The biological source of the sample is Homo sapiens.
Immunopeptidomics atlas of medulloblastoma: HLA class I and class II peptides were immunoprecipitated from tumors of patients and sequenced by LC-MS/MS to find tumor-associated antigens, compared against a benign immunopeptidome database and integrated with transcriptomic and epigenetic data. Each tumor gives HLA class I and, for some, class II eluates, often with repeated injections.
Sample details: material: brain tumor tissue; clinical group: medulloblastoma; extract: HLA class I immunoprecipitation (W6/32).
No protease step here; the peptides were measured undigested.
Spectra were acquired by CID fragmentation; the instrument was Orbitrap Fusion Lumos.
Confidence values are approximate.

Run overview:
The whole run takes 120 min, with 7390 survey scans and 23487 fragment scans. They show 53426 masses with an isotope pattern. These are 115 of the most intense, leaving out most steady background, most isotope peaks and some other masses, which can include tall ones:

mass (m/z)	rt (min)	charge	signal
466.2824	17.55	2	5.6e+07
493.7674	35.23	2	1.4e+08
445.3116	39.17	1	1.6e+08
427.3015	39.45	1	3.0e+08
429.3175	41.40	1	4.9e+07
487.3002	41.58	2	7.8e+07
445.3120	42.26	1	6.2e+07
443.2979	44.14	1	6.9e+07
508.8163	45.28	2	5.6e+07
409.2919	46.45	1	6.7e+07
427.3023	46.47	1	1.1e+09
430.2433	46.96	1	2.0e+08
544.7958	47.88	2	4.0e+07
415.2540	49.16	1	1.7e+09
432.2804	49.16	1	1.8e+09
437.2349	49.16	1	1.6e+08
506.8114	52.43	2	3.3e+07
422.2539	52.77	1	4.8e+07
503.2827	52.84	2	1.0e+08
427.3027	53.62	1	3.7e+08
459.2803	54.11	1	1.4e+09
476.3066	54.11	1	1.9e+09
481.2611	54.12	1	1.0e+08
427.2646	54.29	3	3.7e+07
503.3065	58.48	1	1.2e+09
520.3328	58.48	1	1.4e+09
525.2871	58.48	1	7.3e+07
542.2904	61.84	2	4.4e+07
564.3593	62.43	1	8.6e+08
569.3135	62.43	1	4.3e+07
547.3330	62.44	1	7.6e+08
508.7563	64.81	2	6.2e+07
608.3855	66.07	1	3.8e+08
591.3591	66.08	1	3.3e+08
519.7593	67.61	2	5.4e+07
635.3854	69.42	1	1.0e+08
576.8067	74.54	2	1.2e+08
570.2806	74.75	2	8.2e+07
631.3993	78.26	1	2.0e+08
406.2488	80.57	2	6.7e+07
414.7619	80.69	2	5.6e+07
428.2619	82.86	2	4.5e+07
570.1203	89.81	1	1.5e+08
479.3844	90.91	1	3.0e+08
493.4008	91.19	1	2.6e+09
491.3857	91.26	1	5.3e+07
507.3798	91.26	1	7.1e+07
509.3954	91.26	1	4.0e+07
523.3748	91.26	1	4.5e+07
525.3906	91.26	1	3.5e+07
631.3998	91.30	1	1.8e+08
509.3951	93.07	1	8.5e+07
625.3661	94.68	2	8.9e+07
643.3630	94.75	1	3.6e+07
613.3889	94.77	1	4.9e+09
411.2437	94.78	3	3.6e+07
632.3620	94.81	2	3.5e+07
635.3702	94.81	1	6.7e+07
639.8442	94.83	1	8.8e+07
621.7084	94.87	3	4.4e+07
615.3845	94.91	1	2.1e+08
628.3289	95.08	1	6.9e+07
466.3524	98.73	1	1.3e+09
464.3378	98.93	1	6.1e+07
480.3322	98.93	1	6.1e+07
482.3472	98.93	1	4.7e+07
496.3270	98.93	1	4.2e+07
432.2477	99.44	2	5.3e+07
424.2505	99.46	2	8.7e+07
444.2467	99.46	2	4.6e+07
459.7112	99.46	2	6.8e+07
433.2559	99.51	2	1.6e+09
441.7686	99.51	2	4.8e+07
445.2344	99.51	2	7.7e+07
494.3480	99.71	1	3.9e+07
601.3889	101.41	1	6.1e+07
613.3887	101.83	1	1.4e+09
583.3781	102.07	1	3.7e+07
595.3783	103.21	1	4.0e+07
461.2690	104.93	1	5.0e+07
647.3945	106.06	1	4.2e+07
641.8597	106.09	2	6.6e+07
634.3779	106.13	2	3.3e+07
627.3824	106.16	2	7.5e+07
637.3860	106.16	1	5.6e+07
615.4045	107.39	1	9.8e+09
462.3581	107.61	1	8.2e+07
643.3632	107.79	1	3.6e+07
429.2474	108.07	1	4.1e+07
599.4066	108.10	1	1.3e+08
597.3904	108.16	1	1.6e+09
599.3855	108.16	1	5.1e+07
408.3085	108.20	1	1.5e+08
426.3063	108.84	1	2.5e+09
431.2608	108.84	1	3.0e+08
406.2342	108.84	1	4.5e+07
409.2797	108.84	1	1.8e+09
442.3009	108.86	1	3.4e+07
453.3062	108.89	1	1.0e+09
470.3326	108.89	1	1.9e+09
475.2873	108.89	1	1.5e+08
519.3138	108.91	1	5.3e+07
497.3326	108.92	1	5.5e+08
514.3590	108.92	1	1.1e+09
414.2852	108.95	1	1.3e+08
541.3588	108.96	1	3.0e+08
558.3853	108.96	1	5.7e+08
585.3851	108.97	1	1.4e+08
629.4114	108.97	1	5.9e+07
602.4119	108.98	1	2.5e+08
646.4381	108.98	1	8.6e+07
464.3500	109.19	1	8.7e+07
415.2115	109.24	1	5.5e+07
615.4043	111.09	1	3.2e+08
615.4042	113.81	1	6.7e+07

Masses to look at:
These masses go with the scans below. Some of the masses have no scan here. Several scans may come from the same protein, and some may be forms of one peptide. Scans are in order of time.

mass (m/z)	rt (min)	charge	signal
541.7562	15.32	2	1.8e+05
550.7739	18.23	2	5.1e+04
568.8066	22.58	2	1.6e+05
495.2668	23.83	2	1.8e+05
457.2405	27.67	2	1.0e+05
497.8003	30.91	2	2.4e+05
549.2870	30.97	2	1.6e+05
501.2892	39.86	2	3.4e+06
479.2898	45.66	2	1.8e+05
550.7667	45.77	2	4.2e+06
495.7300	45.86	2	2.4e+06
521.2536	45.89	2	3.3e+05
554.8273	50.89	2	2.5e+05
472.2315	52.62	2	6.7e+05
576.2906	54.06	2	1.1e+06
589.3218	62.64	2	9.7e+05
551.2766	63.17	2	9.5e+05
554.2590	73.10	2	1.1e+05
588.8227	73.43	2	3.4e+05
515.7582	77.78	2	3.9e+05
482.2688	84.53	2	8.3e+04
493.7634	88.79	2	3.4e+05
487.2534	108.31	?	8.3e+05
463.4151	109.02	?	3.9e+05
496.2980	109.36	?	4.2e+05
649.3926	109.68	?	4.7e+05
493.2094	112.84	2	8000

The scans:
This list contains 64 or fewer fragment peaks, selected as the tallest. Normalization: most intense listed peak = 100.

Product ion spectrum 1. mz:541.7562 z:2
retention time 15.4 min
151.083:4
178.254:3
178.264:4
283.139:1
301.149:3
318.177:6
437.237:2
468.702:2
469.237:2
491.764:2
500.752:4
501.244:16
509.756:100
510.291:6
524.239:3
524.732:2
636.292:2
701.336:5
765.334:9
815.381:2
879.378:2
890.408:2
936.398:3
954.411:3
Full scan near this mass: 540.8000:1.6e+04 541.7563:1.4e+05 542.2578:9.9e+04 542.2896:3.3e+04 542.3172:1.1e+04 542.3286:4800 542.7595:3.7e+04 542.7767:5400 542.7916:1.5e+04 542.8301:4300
Assigned peaks: 318.177 = y3; 636.292 = b5; 765.334 = b6; 879.378 = b7; 936.398 = b8; 468.702 = b8^2; 301.149 = y3-NH3; 701.336 = b6-CH4SO; 815.381 = b7-CH4SO; 509.756 = p-CH4SO^2
Peptide candidates: {"RM[Oxidation]FNAENGK": "90%"}
From: Transaldolase (TALDO1, P37837)

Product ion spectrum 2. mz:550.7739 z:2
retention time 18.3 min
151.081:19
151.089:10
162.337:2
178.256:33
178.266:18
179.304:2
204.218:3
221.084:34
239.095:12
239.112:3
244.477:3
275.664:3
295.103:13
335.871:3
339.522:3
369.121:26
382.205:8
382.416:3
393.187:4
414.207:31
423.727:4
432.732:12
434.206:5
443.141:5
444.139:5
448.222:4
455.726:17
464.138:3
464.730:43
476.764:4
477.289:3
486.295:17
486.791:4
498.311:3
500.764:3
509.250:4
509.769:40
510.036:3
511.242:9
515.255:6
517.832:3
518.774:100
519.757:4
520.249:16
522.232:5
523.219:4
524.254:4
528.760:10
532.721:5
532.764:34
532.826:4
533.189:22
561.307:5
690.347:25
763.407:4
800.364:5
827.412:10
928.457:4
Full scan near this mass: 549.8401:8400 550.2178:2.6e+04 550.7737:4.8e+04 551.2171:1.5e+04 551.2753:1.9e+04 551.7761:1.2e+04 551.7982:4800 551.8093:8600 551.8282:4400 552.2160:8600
Assigned peaks: 448.222 = y4; 561.307 = y5; 690.347 = y6; 827.412 = y7; 414.207 = y7^2; 928.457 = y8; 464.730 = y8^2; 515.255 = y9^2; 800.364 = b7; 763.407 = y7-CH4SO; 382.205 = y7-CH4SO^2; 432.732 = y8-CH4SO^2; 455.726 = y8-H2O^2; 393.187 = b4-H2O; 522.232 = b5-H2O; 518.774 = p-CH4SO^2
Peptide candidates: {"ATTHEIM[Oxidation]GPK": "99%"}
From: Phosphatidylinositol-binding clathrin assembly protein (PICALM, Q13492)

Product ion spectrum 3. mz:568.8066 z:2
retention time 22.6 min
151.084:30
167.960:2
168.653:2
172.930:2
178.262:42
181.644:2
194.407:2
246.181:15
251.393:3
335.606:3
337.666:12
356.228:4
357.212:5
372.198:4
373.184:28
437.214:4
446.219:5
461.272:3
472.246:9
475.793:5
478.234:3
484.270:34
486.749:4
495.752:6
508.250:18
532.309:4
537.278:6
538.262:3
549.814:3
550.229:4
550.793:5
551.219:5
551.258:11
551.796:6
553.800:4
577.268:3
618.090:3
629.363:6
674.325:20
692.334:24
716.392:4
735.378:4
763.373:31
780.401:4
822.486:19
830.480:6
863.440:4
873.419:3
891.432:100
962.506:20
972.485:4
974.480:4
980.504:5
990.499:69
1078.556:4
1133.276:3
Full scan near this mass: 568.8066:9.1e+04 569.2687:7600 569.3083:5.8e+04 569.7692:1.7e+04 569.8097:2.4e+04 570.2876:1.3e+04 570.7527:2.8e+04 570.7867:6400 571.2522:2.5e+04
Assigned peaks: 246.181 = y2; 532.309 = y5; 629.363 = y6; 716.392 = y7; 980.504 = y9; 508.250 = b4; 692.334 = b6; 763.373 = b7; 891.432 = b8; 446.219 = b8^2; 990.499 = b9; 495.752 = b9^2; 356.228 = y3-H2O; 357.212 = y3-NH3; 674.325 = b6-H2O; 337.666 = b6-H2O^2; 373.184 = b7-H2O^2; 873.419 = b8-H2O; 437.214 = b8-H2O^2; 972.485 = b9-H2O; 486.749 = b9-H2O^2; 735.378 = a7; 863.440 = a8; 962.506 = a9
Peptide candidates: {"RTYSPSAQVK": "99%"}
From: Ras and Rab interactor 1 (RIN1, Q13671)

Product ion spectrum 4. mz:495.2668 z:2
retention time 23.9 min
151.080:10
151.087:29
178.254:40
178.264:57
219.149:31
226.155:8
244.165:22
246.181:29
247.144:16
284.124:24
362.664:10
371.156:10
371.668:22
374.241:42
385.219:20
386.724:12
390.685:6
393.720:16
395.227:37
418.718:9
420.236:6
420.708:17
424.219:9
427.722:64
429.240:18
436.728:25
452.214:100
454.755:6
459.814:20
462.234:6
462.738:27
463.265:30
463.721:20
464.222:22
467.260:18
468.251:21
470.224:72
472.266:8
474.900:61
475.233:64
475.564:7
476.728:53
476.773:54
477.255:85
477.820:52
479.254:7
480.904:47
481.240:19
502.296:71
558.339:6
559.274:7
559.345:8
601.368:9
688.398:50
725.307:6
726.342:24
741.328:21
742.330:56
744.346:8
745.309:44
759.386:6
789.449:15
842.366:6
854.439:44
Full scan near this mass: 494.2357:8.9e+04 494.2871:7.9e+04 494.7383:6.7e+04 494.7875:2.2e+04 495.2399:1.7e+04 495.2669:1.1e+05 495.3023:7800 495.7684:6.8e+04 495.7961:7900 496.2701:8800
Assigned peaks: 246.181 = y2; 374.241 = y3; 502.296 = y4; 601.368 = y5; 688.398 = y6; 789.449 = y7; 395.227 = y7^2; 744.346 = b7; 436.728 = b8^2; 284.124 = b3-H2O; 371.156 = b4-H2O; 470.224 = b5-H2O; 726.342 = b7-H2O; 854.439 = b8-H2O; 427.722 = b8-H2O^2; 385.219 = int(QQK)
Peptide candidates: {"EATSVQQKV": "99%"}
From: Torsin-1A-interacting protein 1 (TOR1AIP1, Q5JTV8)

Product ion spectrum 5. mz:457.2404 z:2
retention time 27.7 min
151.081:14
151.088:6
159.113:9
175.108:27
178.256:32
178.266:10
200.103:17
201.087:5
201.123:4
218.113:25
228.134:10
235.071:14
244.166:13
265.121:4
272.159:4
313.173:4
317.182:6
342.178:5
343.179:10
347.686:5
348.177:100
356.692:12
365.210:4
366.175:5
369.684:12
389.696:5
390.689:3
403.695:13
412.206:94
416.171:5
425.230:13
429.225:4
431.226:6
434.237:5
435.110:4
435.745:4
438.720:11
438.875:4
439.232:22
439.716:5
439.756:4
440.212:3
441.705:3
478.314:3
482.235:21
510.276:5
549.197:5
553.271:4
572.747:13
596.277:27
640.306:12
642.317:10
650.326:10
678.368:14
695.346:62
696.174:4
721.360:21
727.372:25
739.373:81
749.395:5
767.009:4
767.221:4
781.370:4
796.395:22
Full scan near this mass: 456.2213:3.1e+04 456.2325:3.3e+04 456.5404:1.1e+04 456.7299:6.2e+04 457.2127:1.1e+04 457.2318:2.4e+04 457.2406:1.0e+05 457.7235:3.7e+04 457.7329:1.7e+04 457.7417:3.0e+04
Assigned peaks: 175.108 = y2; 727.372 = y7; 553.271 = b5; 640.306 = b6; 739.373 = b7; 796.395 = b8; 721.360 = b7-H2O; 389.696 = b8-H2O^2; 159.113 = a2
Peptide candidates: {"SVTHQSVGV": "85%"}
From: E3 ubiquitin-protein ligase HERC2 (HERC2, O95714)

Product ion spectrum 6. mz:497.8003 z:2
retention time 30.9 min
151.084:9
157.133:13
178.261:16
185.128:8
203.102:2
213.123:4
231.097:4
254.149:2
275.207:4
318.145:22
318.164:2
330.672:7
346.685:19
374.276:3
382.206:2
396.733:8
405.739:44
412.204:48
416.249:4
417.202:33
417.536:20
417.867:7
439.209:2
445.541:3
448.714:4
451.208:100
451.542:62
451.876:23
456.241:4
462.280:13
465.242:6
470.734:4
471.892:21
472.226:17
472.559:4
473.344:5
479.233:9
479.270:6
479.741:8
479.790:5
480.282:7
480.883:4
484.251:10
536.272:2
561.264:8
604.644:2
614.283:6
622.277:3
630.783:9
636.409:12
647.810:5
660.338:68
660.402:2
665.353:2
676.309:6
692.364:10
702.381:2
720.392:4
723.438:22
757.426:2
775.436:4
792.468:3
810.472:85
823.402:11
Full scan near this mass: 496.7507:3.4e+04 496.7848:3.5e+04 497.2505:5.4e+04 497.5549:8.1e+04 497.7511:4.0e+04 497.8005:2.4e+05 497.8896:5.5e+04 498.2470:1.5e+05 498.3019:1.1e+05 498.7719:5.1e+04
Assigned peaks: 275.207 = y2; 374.276 = y3; 473.344 = y4; 636.409 = y5; 723.438 = y6; 810.472 = y7; 405.739 = y7^2; 462.280 = y8^2; 185.128 = b2; 720.392 = b7; 792.468 = y7-H2O; 396.733 = y7-H2O^2; 254.149 = b3-H2O; 702.381 = b7-H2O; 157.133 = a2
Peptide candidates: {"ALSSYVVKK": "99%"}
From: E3 ubiquitin-protein ligase HERC2 (HERC2, O95714)

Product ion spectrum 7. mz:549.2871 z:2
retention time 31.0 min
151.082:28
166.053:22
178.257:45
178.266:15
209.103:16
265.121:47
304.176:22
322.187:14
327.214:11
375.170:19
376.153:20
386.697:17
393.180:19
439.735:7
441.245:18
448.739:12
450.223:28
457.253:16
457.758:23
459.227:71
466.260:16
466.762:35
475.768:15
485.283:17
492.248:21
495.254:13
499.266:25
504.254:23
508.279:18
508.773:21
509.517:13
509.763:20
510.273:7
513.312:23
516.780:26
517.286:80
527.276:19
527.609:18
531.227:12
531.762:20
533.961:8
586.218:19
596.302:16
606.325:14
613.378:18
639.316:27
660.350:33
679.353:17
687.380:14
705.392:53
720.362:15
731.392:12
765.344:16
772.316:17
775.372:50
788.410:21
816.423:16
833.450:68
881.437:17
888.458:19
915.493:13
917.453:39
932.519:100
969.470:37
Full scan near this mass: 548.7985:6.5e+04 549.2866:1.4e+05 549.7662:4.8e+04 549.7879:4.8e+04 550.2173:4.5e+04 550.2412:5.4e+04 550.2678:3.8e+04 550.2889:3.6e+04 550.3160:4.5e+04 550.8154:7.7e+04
Assigned peaks: 166.053 = y1; 265.121 = y2; 393.180 = y3; 492.248 = y4; 639.316 = y5; 969.470 = y8; 606.325 = b5; 705.392 = b6; 833.450 = b7; 932.519 = b8; 466.762 = b8^2; 375.170 = y3-H2O; 376.153 = y3-NH3; 441.245 = b4-H2O; 687.380 = b6-H2O; 816.423 = b7-NH3; 915.493 = b8-NH3; 457.758 = b8-H2O^2; 517.286 = p-CH4SO^2
Peptide candidates: {"KSKDFVQVM[Oxidation]": "99%"}
From: DNA-dependent protein kinase catalytic subunit (PRKDC, P78527)

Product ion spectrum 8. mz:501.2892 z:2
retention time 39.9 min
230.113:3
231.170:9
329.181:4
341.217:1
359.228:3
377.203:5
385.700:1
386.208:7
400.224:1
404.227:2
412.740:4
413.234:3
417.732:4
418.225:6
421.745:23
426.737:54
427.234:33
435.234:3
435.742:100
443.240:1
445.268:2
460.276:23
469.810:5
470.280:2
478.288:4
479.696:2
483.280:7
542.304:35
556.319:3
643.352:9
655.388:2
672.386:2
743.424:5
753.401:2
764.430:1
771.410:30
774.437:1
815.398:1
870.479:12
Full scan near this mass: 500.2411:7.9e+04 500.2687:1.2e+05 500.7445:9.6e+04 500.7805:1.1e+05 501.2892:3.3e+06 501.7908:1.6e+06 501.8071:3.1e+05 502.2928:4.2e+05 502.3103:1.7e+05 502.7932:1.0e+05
Assigned peaks: 231.170 = y2; 359.228 = y3; 460.276 = y4; 774.437 = y7; 443.240 = b4; 542.304 = b5; 643.352 = b6; 771.410 = b7; 386.208 = b7^2; 870.479 = b8; 435.742 = b8^2; 341.217 = y3-H2O; 753.401 = b7-H2O; 377.203 = b7-H2O^2; 426.737 = b8-H2O^2; 427.234 = b8-NH3^2; 230.113 = int(TQ); 329.181 = int(VTQ)
Peptide candidates: {"ARNTVTQVL": "99%"}
From: CTTNBP2 N-terminal-like protein (CTTNBP2NL, Q9P2B4)

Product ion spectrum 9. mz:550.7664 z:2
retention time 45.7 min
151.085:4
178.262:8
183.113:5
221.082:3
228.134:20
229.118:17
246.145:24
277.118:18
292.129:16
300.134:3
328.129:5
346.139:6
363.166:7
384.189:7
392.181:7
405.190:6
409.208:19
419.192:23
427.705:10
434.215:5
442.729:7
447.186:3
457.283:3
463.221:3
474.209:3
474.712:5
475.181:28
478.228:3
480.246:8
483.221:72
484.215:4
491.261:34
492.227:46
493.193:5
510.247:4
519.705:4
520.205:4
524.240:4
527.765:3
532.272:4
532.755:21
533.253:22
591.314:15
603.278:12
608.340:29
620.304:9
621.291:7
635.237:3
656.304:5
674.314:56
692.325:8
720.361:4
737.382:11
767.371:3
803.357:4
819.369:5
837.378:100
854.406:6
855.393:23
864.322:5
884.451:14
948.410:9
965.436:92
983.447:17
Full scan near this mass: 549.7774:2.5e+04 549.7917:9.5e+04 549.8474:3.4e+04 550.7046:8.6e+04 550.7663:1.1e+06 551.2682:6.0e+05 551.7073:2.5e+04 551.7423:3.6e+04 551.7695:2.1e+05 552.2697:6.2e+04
Assigned peaks: 246.145 = y2; 409.208 = y3; 480.246 = y4; 608.340 = y5; 737.382 = y6; 884.451 = y7; 442.729 = y7^2; 493.193 = b4; 621.291 = b5; 692.325 = b6; 855.393 = b7; 983.447 = b8; 492.227 = b8^2; 228.134 = y2-H2O; 229.118 = y2-NH3; 392.181 = y3-NH3; 463.221 = y4-NH3; 591.314 = y5-NH3; 720.361 = y6-NH3; 434.215 = y7-NH3^2; 346.139 = b3-H2O; 475.181 = b4-H2O; 603.278 = b5-H2O; 674.314 = b6-H2O; 837.378 = b7-H2O; 419.192 = b7-H2O^2; 965.436 = b8-H2O; 483.221 = b8-H2O^2; 277.118 = int(FE); 292.129 = int(YQ); 363.166 = int(AYQ); 491.261 = int(KAYQ)
Peptide candidates: {"ESFEKAYQV": "99%"}
From: Serine/threonine-protein kinase pim-3 (PIM3, Q86V86)

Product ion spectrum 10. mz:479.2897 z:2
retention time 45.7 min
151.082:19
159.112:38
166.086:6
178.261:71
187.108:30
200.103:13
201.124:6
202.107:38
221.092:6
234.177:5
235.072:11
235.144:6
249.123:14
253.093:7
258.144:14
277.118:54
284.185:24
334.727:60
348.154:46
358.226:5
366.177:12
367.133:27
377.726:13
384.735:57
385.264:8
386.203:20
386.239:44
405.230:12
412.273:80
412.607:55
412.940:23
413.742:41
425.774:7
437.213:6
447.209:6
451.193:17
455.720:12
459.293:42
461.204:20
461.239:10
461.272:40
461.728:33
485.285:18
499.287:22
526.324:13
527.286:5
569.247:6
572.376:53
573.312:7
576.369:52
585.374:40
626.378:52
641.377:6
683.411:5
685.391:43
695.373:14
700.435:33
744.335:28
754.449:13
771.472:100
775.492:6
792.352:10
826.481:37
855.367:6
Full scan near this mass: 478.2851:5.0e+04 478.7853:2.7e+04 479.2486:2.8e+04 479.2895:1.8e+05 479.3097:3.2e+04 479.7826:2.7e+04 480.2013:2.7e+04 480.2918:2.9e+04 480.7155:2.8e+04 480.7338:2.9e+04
Assigned peaks: 459.293 = y4; 572.376 = y5; 700.435 = y6; 771.472 = y7; 386.239 = y7^2; 187.108 = b2; 258.144 = b3; 386.203 = b4; 499.287 = b5; 826.481 = b8; 413.742 = b8^2; 683.411 = y6-NH3; 754.449 = y7-NH3; 377.726 = y7-NH3^2; 405.230 = b8-NH3^2; 159.112 = a2
Peptide candidates: {"SVAQIKAQL": "99%"}
From: Golgin subfamily B member 1 (GOLGB1, Q14789)

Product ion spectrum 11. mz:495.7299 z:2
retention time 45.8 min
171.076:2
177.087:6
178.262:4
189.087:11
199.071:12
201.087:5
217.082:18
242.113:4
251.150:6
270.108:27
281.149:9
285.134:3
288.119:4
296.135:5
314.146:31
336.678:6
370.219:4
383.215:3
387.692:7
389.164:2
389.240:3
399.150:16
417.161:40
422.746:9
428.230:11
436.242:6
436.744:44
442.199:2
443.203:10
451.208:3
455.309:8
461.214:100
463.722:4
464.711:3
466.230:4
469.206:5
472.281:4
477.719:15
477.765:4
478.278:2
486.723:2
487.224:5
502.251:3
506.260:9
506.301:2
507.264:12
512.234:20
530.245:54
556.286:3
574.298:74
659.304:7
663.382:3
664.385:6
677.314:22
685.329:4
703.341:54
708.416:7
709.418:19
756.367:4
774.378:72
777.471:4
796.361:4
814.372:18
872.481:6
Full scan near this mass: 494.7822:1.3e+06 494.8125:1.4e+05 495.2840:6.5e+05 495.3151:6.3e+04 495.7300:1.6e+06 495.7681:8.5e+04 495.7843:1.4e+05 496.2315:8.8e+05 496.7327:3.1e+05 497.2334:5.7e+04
Assigned peaks: 177.087 = y2; 314.146 = y3; 461.214 = y4; 574.298 = y5; 703.341 = y6; 774.378 = y7; 387.692 = y7^2; 217.082 = b2; 288.119 = b3; 417.161 = b4; 530.245 = b5; 677.314 = b6; 814.372 = b7; 451.208 = b8^2; 296.135 = y3-H2O; 443.203 = y4-H2O; 556.286 = y5-H2O; 685.329 = y6-H2O; 756.367 = y7-H2O; 199.071 = b2-H2O; 270.108 = b3-H2O; 399.150 = b4-H2O; 512.234 = b5-H2O; 659.304 = b6-H2O; 796.361 = b7-H2O; 442.199 = b8-H2O^2; 189.087 = a2; 389.164 = a4; 502.251 = a5; 486.723 = p-H2O^2; 201.087 = int(AE); 285.134 = int(FH)
Peptide candidates: {"DTAEIFHSA": "99%"}
From: Golgi-specific brefeldin A-resistance guanine nucleotide exchange factor 1 (GBF1, Q92538)

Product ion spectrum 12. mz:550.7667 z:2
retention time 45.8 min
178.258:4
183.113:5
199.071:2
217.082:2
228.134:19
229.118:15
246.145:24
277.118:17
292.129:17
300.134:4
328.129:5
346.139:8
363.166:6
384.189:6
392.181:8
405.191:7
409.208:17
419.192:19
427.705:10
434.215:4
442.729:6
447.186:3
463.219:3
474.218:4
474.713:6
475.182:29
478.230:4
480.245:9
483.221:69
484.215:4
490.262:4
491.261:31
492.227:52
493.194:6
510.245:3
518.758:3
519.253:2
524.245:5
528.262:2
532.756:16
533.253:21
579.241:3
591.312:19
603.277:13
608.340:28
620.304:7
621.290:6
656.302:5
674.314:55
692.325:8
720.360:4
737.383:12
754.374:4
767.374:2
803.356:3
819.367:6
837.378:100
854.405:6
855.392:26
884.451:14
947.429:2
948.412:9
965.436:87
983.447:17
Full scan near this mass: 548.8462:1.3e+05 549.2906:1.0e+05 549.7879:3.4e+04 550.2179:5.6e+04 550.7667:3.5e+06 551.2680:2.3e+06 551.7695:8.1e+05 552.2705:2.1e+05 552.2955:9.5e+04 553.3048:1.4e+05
The same precursor as scan 9 and at about the same time. Recurring here: that scan's b8^2, y2, y3, y4, y5, y6, y7 and y7^2.
Assigned peaks: 246.145 = y2; 409.208 = y3; 480.245 = y4; 608.340 = y5; 737.383 = y6; 884.451 = y7; 442.729 = y7^2; 217.082 = b2; 493.194 = b4; 621.290 = b5; 692.325 = b6; 855.392 = b7; 983.447 = b8; 492.227 = b8^2; 228.134 = y2-H2O; 229.118 = y2-NH3; 392.181 = y3-NH3; 463.219 = y4-NH3; 591.312 = y5-NH3; 720.360 = y6-NH3; 434.215 = y7-NH3^2; 199.071 = b2-H2O; 346.139 = b3-H2O; 475.182 = b4-H2O; 603.277 = b5-H2O; 674.314 = b6-H2O; 837.378 = b7-H2O; 419.192 = b7-H2O^2; 965.436 = b8-H2O; 483.221 = b8-H2O^2; 277.118 = int(FE); 292.129 = int(YQ); 363.166 = int(AYQ); 491.261 = int(KAYQ)
Peptide candidates: {"ESFEKAYQV": "99%"}
From: Serine/threonine-protein kinase pim-3 (PIM3, Q86V86)

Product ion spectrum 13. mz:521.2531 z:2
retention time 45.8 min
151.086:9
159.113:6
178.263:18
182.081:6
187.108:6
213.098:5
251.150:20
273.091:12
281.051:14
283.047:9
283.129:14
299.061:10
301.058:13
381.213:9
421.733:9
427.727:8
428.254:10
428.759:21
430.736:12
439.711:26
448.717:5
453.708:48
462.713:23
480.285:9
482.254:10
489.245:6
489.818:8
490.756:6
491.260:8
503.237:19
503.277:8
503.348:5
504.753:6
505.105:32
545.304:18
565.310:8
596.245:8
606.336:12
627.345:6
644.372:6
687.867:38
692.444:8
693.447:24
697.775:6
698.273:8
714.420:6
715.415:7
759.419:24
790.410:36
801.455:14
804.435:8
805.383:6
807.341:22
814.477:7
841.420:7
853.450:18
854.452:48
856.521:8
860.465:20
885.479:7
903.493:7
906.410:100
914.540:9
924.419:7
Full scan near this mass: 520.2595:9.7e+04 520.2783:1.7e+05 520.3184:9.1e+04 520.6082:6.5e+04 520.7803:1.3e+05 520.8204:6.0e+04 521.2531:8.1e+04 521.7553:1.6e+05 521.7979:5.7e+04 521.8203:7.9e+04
Assigned peaks: 428.254 = y4; 565.310 = y5; 841.420 = y7; 924.419 = b8; 462.713 = b8^2; 596.245 = b5-H2O; 807.341 = b7-H2O; 906.410 = b8-H2O; 453.708 = b8-H2O^2
Peptide candidates: {"EAFEHPNVV": "99%"}
From: Cyclin-dependent kinase 4 (CDK4, P11802)
Likely co-fragmented peptide: HLYSTILGH, charge 2, m/z 520.78; its peaks: 213.098 = y2; 251.150 = b2; 627.345 = y6; 790.410 = y7; 885.479 = b8; 903.493 = y8

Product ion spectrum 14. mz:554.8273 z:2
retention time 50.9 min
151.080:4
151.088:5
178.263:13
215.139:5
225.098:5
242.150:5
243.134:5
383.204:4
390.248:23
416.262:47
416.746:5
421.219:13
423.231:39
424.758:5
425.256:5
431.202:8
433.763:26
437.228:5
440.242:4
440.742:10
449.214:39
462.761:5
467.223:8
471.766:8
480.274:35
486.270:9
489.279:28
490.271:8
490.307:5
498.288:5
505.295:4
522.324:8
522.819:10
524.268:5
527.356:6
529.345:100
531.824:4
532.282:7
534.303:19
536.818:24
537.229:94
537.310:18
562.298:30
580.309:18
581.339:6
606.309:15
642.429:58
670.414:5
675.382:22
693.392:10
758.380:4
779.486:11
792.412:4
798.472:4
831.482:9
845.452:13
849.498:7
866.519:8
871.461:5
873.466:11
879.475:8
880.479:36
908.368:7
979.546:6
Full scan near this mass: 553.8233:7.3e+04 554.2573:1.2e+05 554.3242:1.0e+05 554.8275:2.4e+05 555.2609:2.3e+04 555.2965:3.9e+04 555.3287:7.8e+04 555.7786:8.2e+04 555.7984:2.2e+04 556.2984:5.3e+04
Assigned peaks: 416.262 = y3; 529.345 = y4; 642.429 = y5; 779.486 = y6; 390.248 = y6^2; 866.519 = y7; 433.763 = y7^2; 490.307 = y8^2; 243.134 = b2; 467.223 = b4; 580.309 = b5; 693.392 = b6; 849.498 = b7; 489.279 = b8^2; 242.150 = y2-H2O; 424.758 = y7-H2O^2; 449.214 = b4-H2O; 562.298 = b5-H2O; 675.382 = b6-H2O; 831.482 = b7-H2O; 480.274 = b8-H2O^2; 215.139 = a2; 225.098 = int(SH); 425.256 = y7-H2O^2 13C
Peptide candidates: {"ELSHIIRQL": "99%"}
From: Zinc finger ZZ-type and EF-hand domain-containing protein 1 (ZZEF1, O43149)

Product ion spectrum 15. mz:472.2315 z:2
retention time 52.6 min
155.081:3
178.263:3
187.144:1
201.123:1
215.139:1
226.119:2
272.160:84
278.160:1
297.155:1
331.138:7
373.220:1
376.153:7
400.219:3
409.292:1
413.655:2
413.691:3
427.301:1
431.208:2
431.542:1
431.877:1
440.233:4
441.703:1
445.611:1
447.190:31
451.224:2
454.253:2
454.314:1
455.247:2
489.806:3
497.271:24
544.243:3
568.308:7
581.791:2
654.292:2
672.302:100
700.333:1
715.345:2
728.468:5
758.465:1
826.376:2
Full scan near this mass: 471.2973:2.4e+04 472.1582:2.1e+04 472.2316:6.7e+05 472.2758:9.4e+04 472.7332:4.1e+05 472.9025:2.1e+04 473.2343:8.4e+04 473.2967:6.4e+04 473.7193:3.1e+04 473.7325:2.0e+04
Assigned peaks: 272.160 = y3; 400.219 = y4; 497.271 = y5; 568.308 = y6; 715.345 = y7; 376.153 = b3; 447.190 = b4; 544.243 = b5; 672.302 = b6; 826.376 = b8; 654.292 = b6-H2O; 201.123 = a2; 440.233 = p-CH4SO^2; 155.081 = int(PG); 226.119 = int(PQ); 297.155 = int(APQ)
Peptide candidates: {"DLM[Oxidation]APQPGV": "99%"}
From: Mitochondrial import receptor subunit TOM6 homolog (TOMM6, Q96B49)

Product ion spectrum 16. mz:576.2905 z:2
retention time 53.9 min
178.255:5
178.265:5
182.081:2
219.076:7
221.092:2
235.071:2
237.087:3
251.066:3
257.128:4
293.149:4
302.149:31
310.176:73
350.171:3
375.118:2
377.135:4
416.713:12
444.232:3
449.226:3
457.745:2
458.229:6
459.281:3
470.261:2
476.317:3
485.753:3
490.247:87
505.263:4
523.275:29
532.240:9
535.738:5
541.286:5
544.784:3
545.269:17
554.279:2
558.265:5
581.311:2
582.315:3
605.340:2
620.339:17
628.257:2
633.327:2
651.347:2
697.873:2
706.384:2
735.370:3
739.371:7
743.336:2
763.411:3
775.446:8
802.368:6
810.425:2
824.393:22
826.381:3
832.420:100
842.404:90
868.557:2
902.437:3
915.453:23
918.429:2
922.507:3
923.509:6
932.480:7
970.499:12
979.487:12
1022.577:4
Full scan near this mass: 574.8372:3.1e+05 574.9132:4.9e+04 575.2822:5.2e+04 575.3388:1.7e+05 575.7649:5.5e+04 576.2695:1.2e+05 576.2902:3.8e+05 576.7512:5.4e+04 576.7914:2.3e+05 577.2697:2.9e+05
Assigned peaks: 182.081 = y1; 310.176 = y2; 620.339 = y5; 735.370 = y6; 832.420 = y7; 416.713 = y7^2; 979.487 = y8; 490.247 = y8^2; 532.240 = b5; 743.336 = b7; 842.404 = b8; 970.499 = b9; 485.753 = b9^2; 293.149 = y2-NH3; 302.149 = b3-H2O; 824.393 = b8-H2O; 651.347 = int(PDPNVK)
Peptide candidates: {"ATFPDPNVKY": "99%"}
From: Upstream stimulatory factor 1 (USF1, P22415)

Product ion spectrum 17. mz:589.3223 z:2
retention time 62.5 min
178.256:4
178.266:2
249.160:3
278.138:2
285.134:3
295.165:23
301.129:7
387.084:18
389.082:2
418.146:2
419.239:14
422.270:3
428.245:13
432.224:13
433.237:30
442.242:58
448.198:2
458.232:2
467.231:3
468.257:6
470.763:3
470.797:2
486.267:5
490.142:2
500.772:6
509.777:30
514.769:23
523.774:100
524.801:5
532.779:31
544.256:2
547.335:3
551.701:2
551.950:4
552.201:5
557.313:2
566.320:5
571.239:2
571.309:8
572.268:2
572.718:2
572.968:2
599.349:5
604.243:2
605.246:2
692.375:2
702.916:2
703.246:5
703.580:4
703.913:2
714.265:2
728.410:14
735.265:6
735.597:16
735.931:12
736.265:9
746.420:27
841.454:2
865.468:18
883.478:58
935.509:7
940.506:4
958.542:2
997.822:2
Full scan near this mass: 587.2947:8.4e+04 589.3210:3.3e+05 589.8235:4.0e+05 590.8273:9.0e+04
Assigned peaks: 295.165 = y2; 432.224 = y3; 692.375 = y5; 935.509 = y7; 468.257 = y7^2; 524.801 = y8^2; 486.267 = b4; 599.349 = b5; 746.420 = b6; 883.478 = b7; 442.242 = b7^2; 523.774 = b8^2; 728.410 = b6-H2O; 865.468 = b7-H2O; 433.237 = b7-H2O^2; 514.769 = b8-H2O^2; 285.134 = int(FH); 301.129 = int(HY); 448.198 = int(FHY)
Peptide candidates: {"EISRIFHYI": "99%"}
From: Constitutive coactivator of peroxisome proliferator-activated receptor gamma (FAM120B, Q96EK7)

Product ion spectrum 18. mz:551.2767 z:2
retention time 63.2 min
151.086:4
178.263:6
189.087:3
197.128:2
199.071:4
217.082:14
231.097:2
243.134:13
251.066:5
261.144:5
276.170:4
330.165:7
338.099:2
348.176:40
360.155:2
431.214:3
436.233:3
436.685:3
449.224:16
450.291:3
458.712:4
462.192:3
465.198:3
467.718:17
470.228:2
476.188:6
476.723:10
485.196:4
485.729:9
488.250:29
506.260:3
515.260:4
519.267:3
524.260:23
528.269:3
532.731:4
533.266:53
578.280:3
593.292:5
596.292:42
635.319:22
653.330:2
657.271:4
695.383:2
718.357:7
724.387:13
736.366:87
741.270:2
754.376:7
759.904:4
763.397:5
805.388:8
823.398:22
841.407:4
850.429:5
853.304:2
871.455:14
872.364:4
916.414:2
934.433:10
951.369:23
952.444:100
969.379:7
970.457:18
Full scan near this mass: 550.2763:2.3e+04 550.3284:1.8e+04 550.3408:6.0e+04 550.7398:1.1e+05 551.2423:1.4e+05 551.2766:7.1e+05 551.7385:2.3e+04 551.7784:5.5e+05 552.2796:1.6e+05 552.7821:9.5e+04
Assigned peaks: 261.144 = y2; 348.176 = y3; 449.224 = y4; 596.292 = y5; 724.387 = y6; 871.455 = y7; 436.233 = y7^2; 231.097 = b2; 506.260 = b4; 653.330 = b5; 754.376 = b6; 841.407 = b7; 970.457 = b8; 485.729 = b8^2; 243.134 = y2-H2O; 330.165 = y3-H2O; 431.214 = y4-H2O; 578.280 = y5-H2O; 360.155 = b3-H2O; 488.250 = b4-H2O; 635.319 = b5-H2O; 736.366 = b6-H2O; 823.398 = b7-H2O; 952.444 = b8-H2O; 476.723 = b8-H2O^2; 189.087 = int(TS); 199.071 = int(SE-H2O); 217.082 = int(SE); 276.170 = int(FK); 465.198 = int(FTSE)
Peptide candidates: {"ETFKFTSEL": "99%"}
From: Signal-induced proliferation-associated 1-like protein 2 (SIPA1L2, Q9P2F8)

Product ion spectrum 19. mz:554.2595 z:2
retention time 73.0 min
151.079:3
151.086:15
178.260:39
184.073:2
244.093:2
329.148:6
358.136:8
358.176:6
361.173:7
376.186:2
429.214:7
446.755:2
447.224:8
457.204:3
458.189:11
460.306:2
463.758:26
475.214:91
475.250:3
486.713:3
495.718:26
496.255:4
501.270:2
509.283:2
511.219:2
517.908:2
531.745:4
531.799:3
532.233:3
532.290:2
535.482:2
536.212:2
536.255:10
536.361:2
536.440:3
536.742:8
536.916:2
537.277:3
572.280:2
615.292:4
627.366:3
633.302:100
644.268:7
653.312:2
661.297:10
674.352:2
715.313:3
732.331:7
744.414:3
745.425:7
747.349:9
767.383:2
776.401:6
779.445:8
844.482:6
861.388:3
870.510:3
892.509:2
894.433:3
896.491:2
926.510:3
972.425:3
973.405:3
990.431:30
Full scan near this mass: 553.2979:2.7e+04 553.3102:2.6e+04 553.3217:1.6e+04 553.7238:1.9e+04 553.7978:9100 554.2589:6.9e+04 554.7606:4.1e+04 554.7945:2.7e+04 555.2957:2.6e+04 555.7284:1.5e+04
Assigned peaks: 361.173 = y3; 475.214 = y4; 661.297 = y5; 732.331 = y6; 376.186 = b3; 447.224 = b4; 633.302 = b5; 747.349 = b6; 861.388 = b7; 990.431 = b8; 457.204 = y4-H2O; 458.189 = y4-NH3; 644.268 = y5-NH3; 358.176 = b3-H2O; 429.214 = b4-H2O; 615.292 = b5-H2O; 972.425 = b8-H2O; 973.405 = b8-NH3; 244.093 = int(NE); 358.136 = int(NNE)
Peptide candidates: {"EVFAWNNEV": "99%"}
From: Alpha-aminoadipic semialdehyde dehydrogenase (ALDH7A1, P49419)

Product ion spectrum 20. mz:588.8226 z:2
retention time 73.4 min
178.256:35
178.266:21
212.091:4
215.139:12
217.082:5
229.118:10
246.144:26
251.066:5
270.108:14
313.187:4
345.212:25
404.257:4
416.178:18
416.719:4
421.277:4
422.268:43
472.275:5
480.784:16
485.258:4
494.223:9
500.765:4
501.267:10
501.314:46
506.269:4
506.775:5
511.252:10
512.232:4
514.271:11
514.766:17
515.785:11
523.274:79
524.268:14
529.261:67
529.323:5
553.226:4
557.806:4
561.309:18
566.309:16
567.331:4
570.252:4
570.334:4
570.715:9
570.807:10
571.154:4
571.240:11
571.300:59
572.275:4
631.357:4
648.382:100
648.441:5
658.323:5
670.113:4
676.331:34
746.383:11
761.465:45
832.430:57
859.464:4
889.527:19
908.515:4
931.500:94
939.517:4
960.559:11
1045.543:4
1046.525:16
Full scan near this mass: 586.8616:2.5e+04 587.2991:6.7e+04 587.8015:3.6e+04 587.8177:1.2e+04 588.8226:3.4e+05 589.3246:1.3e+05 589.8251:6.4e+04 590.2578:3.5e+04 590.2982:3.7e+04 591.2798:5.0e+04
Assigned peaks: 246.144 = y2; 345.212 = y3; 501.314 = y4; 648.382 = y5; 761.465 = y6; 889.527 = y7; 960.559 = y8; 480.784 = y8^2; 217.082 = b2; 416.178 = b4; 529.261 = b5; 676.331 = b6; 832.430 = b7; 416.719 = b7^2; 931.500 = b8; 1045.543 = b9; 523.274 = b9^2; 229.118 = y2-NH3; 631.357 = y5-NH3; 472.275 = y8-NH3^2; 270.108 = b3-H2O; 511.252 = b5-H2O; 512.232 = b5-NH3; 658.323 = b6-H2O; 514.271 = b9-H2O^2; 514.766 = b9-NH3^2; 501.267 = a5; 313.187 = int(AQI)
Peptide candidates: {"DTAQIFRVNL": "99%"}
From: HLA class I histocompatibility antigen, alpha chain E (HLA-E, P13747)

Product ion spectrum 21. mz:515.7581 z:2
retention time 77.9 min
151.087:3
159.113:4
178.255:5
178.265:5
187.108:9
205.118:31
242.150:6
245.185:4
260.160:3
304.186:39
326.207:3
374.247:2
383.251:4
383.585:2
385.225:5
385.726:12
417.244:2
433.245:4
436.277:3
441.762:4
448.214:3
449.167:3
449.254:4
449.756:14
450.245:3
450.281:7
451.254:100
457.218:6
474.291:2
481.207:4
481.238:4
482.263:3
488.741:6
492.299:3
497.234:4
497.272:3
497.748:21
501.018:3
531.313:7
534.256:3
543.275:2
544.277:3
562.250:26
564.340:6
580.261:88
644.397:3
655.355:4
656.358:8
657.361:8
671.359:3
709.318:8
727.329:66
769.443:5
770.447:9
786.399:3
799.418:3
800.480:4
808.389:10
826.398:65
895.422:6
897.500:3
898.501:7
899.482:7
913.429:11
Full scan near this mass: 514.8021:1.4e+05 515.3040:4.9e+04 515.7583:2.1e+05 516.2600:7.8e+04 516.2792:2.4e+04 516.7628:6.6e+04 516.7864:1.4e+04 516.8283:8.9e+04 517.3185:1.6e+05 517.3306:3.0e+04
Assigned peaks: 205.118 = y2; 304.186 = y3; 451.254 = y4; 564.340 = y5; 580.261 = b5; 727.329 = b6; 826.398 = b7; 913.429 = b8; 187.108 = y2-H2O; 433.245 = y4-H2O; 449.167 = b4-H2O; 562.250 = b5-H2O; 709.318 = b6-H2O; 808.389 = b7-H2O; 895.422 = b8-H2O
Peptide candidates: {"ESSYIFVSV": "99%"}
From: Phosphatidylinositol 4,5-bisphosphate 3-kinase catalytic subunit alpha isoform (PIK3CA, P42336)

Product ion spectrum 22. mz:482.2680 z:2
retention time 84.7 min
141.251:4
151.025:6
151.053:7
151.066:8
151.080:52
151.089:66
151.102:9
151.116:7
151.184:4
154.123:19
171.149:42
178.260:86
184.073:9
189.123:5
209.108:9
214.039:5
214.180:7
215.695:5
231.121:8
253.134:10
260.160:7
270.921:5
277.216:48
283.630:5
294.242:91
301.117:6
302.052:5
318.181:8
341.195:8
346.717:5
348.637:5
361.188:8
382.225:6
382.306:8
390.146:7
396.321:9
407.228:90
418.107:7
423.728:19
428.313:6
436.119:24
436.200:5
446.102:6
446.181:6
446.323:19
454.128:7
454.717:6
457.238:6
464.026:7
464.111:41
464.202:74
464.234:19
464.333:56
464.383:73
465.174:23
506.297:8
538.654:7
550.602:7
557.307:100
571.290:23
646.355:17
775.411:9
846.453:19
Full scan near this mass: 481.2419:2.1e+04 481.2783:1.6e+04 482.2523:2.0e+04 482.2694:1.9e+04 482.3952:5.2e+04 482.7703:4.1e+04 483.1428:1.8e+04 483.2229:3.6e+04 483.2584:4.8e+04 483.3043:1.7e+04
Assigned peaks: 189.123 = y2; 260.160 = y3; 407.228 = y4; 646.355 = y7; 318.181 = b3; 557.307 = b6; 775.411 = b8; 846.453 = b9
Peptide candidates: {"AVFPAAFAAV": "99%"}
From: Gamma-aminobutyric acid receptor subunit delta (GABRD, O14764)

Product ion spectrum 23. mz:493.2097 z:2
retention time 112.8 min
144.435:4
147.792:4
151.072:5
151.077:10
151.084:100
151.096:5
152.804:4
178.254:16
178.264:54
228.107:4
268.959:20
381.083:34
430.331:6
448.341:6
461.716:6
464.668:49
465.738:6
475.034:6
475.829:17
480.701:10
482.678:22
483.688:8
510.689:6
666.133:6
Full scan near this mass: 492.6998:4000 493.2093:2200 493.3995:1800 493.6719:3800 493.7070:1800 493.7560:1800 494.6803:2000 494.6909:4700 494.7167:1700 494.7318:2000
Assigned peaks: no ion series assigned
Peptide candidates: unassigned

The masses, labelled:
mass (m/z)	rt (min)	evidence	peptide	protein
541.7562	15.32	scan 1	RM[Oxidation]FNAENGK	TALDO1
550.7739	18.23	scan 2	ATTHEIM[Oxidation]GPK	PICALM
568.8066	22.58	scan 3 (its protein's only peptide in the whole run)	RTYSPSAQVK	RIN1 (rests on one peptide)
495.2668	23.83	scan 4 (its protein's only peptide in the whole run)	EATSVQQKV	TOR1AIP1 (rests on one peptide)
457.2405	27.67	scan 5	SVTHQSVGV	HERC2
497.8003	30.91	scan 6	ALSSYVVKK	HERC2
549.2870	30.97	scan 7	KSKDFVQVM[Oxidation]	PRKDC
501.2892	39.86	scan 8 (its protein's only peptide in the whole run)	ARNTVTQVL	CTTNBP2NL (rests on one peptide)
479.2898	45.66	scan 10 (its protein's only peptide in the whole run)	SVAQIKAQL	GOLGB1 (rests on one peptide)
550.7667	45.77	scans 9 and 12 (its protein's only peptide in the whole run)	ESFEKAYQV	PIM3 (rests on one peptide)
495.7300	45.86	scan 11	DTAEIFHSA	GBF1
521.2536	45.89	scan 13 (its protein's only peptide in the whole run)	EAFEHPNVV	CDK4 (rests on one peptide)
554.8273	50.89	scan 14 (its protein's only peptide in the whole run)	ELSHIIRQL	ZZEF1 (rests on one peptide)
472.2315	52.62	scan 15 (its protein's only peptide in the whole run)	DLM[Oxidation]APQPGV	TOMM6 (rests on one peptide)
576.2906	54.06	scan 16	ATFPDPNVKY	USF1
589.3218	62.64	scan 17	EISRIFHYI	FAM120B
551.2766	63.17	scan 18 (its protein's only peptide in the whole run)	ETFKFTSEL	SIPA1L2 (rests on one peptide)
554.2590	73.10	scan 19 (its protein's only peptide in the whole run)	EVFAWNNEV	ALDH7A1 (rests on one peptide)
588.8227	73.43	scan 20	DTAQIFRVNL	HLA-E
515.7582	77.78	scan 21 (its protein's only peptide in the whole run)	ESSYIFVSV	PIK3CA (rests on one peptide)
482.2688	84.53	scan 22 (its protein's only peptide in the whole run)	AVFPAAFAAV	GABRD (rests on one peptide)
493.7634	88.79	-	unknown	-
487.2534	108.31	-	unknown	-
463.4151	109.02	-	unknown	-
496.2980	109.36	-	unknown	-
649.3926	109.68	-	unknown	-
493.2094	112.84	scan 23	unknown	-

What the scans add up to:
- Scans 5 and 6: 2 peptides of E3 ubiquitin-protein ligase HERC2 (HERC2, O95714). These scans cover residues 2660-2668 and 3041-3049 of its 4834 residues.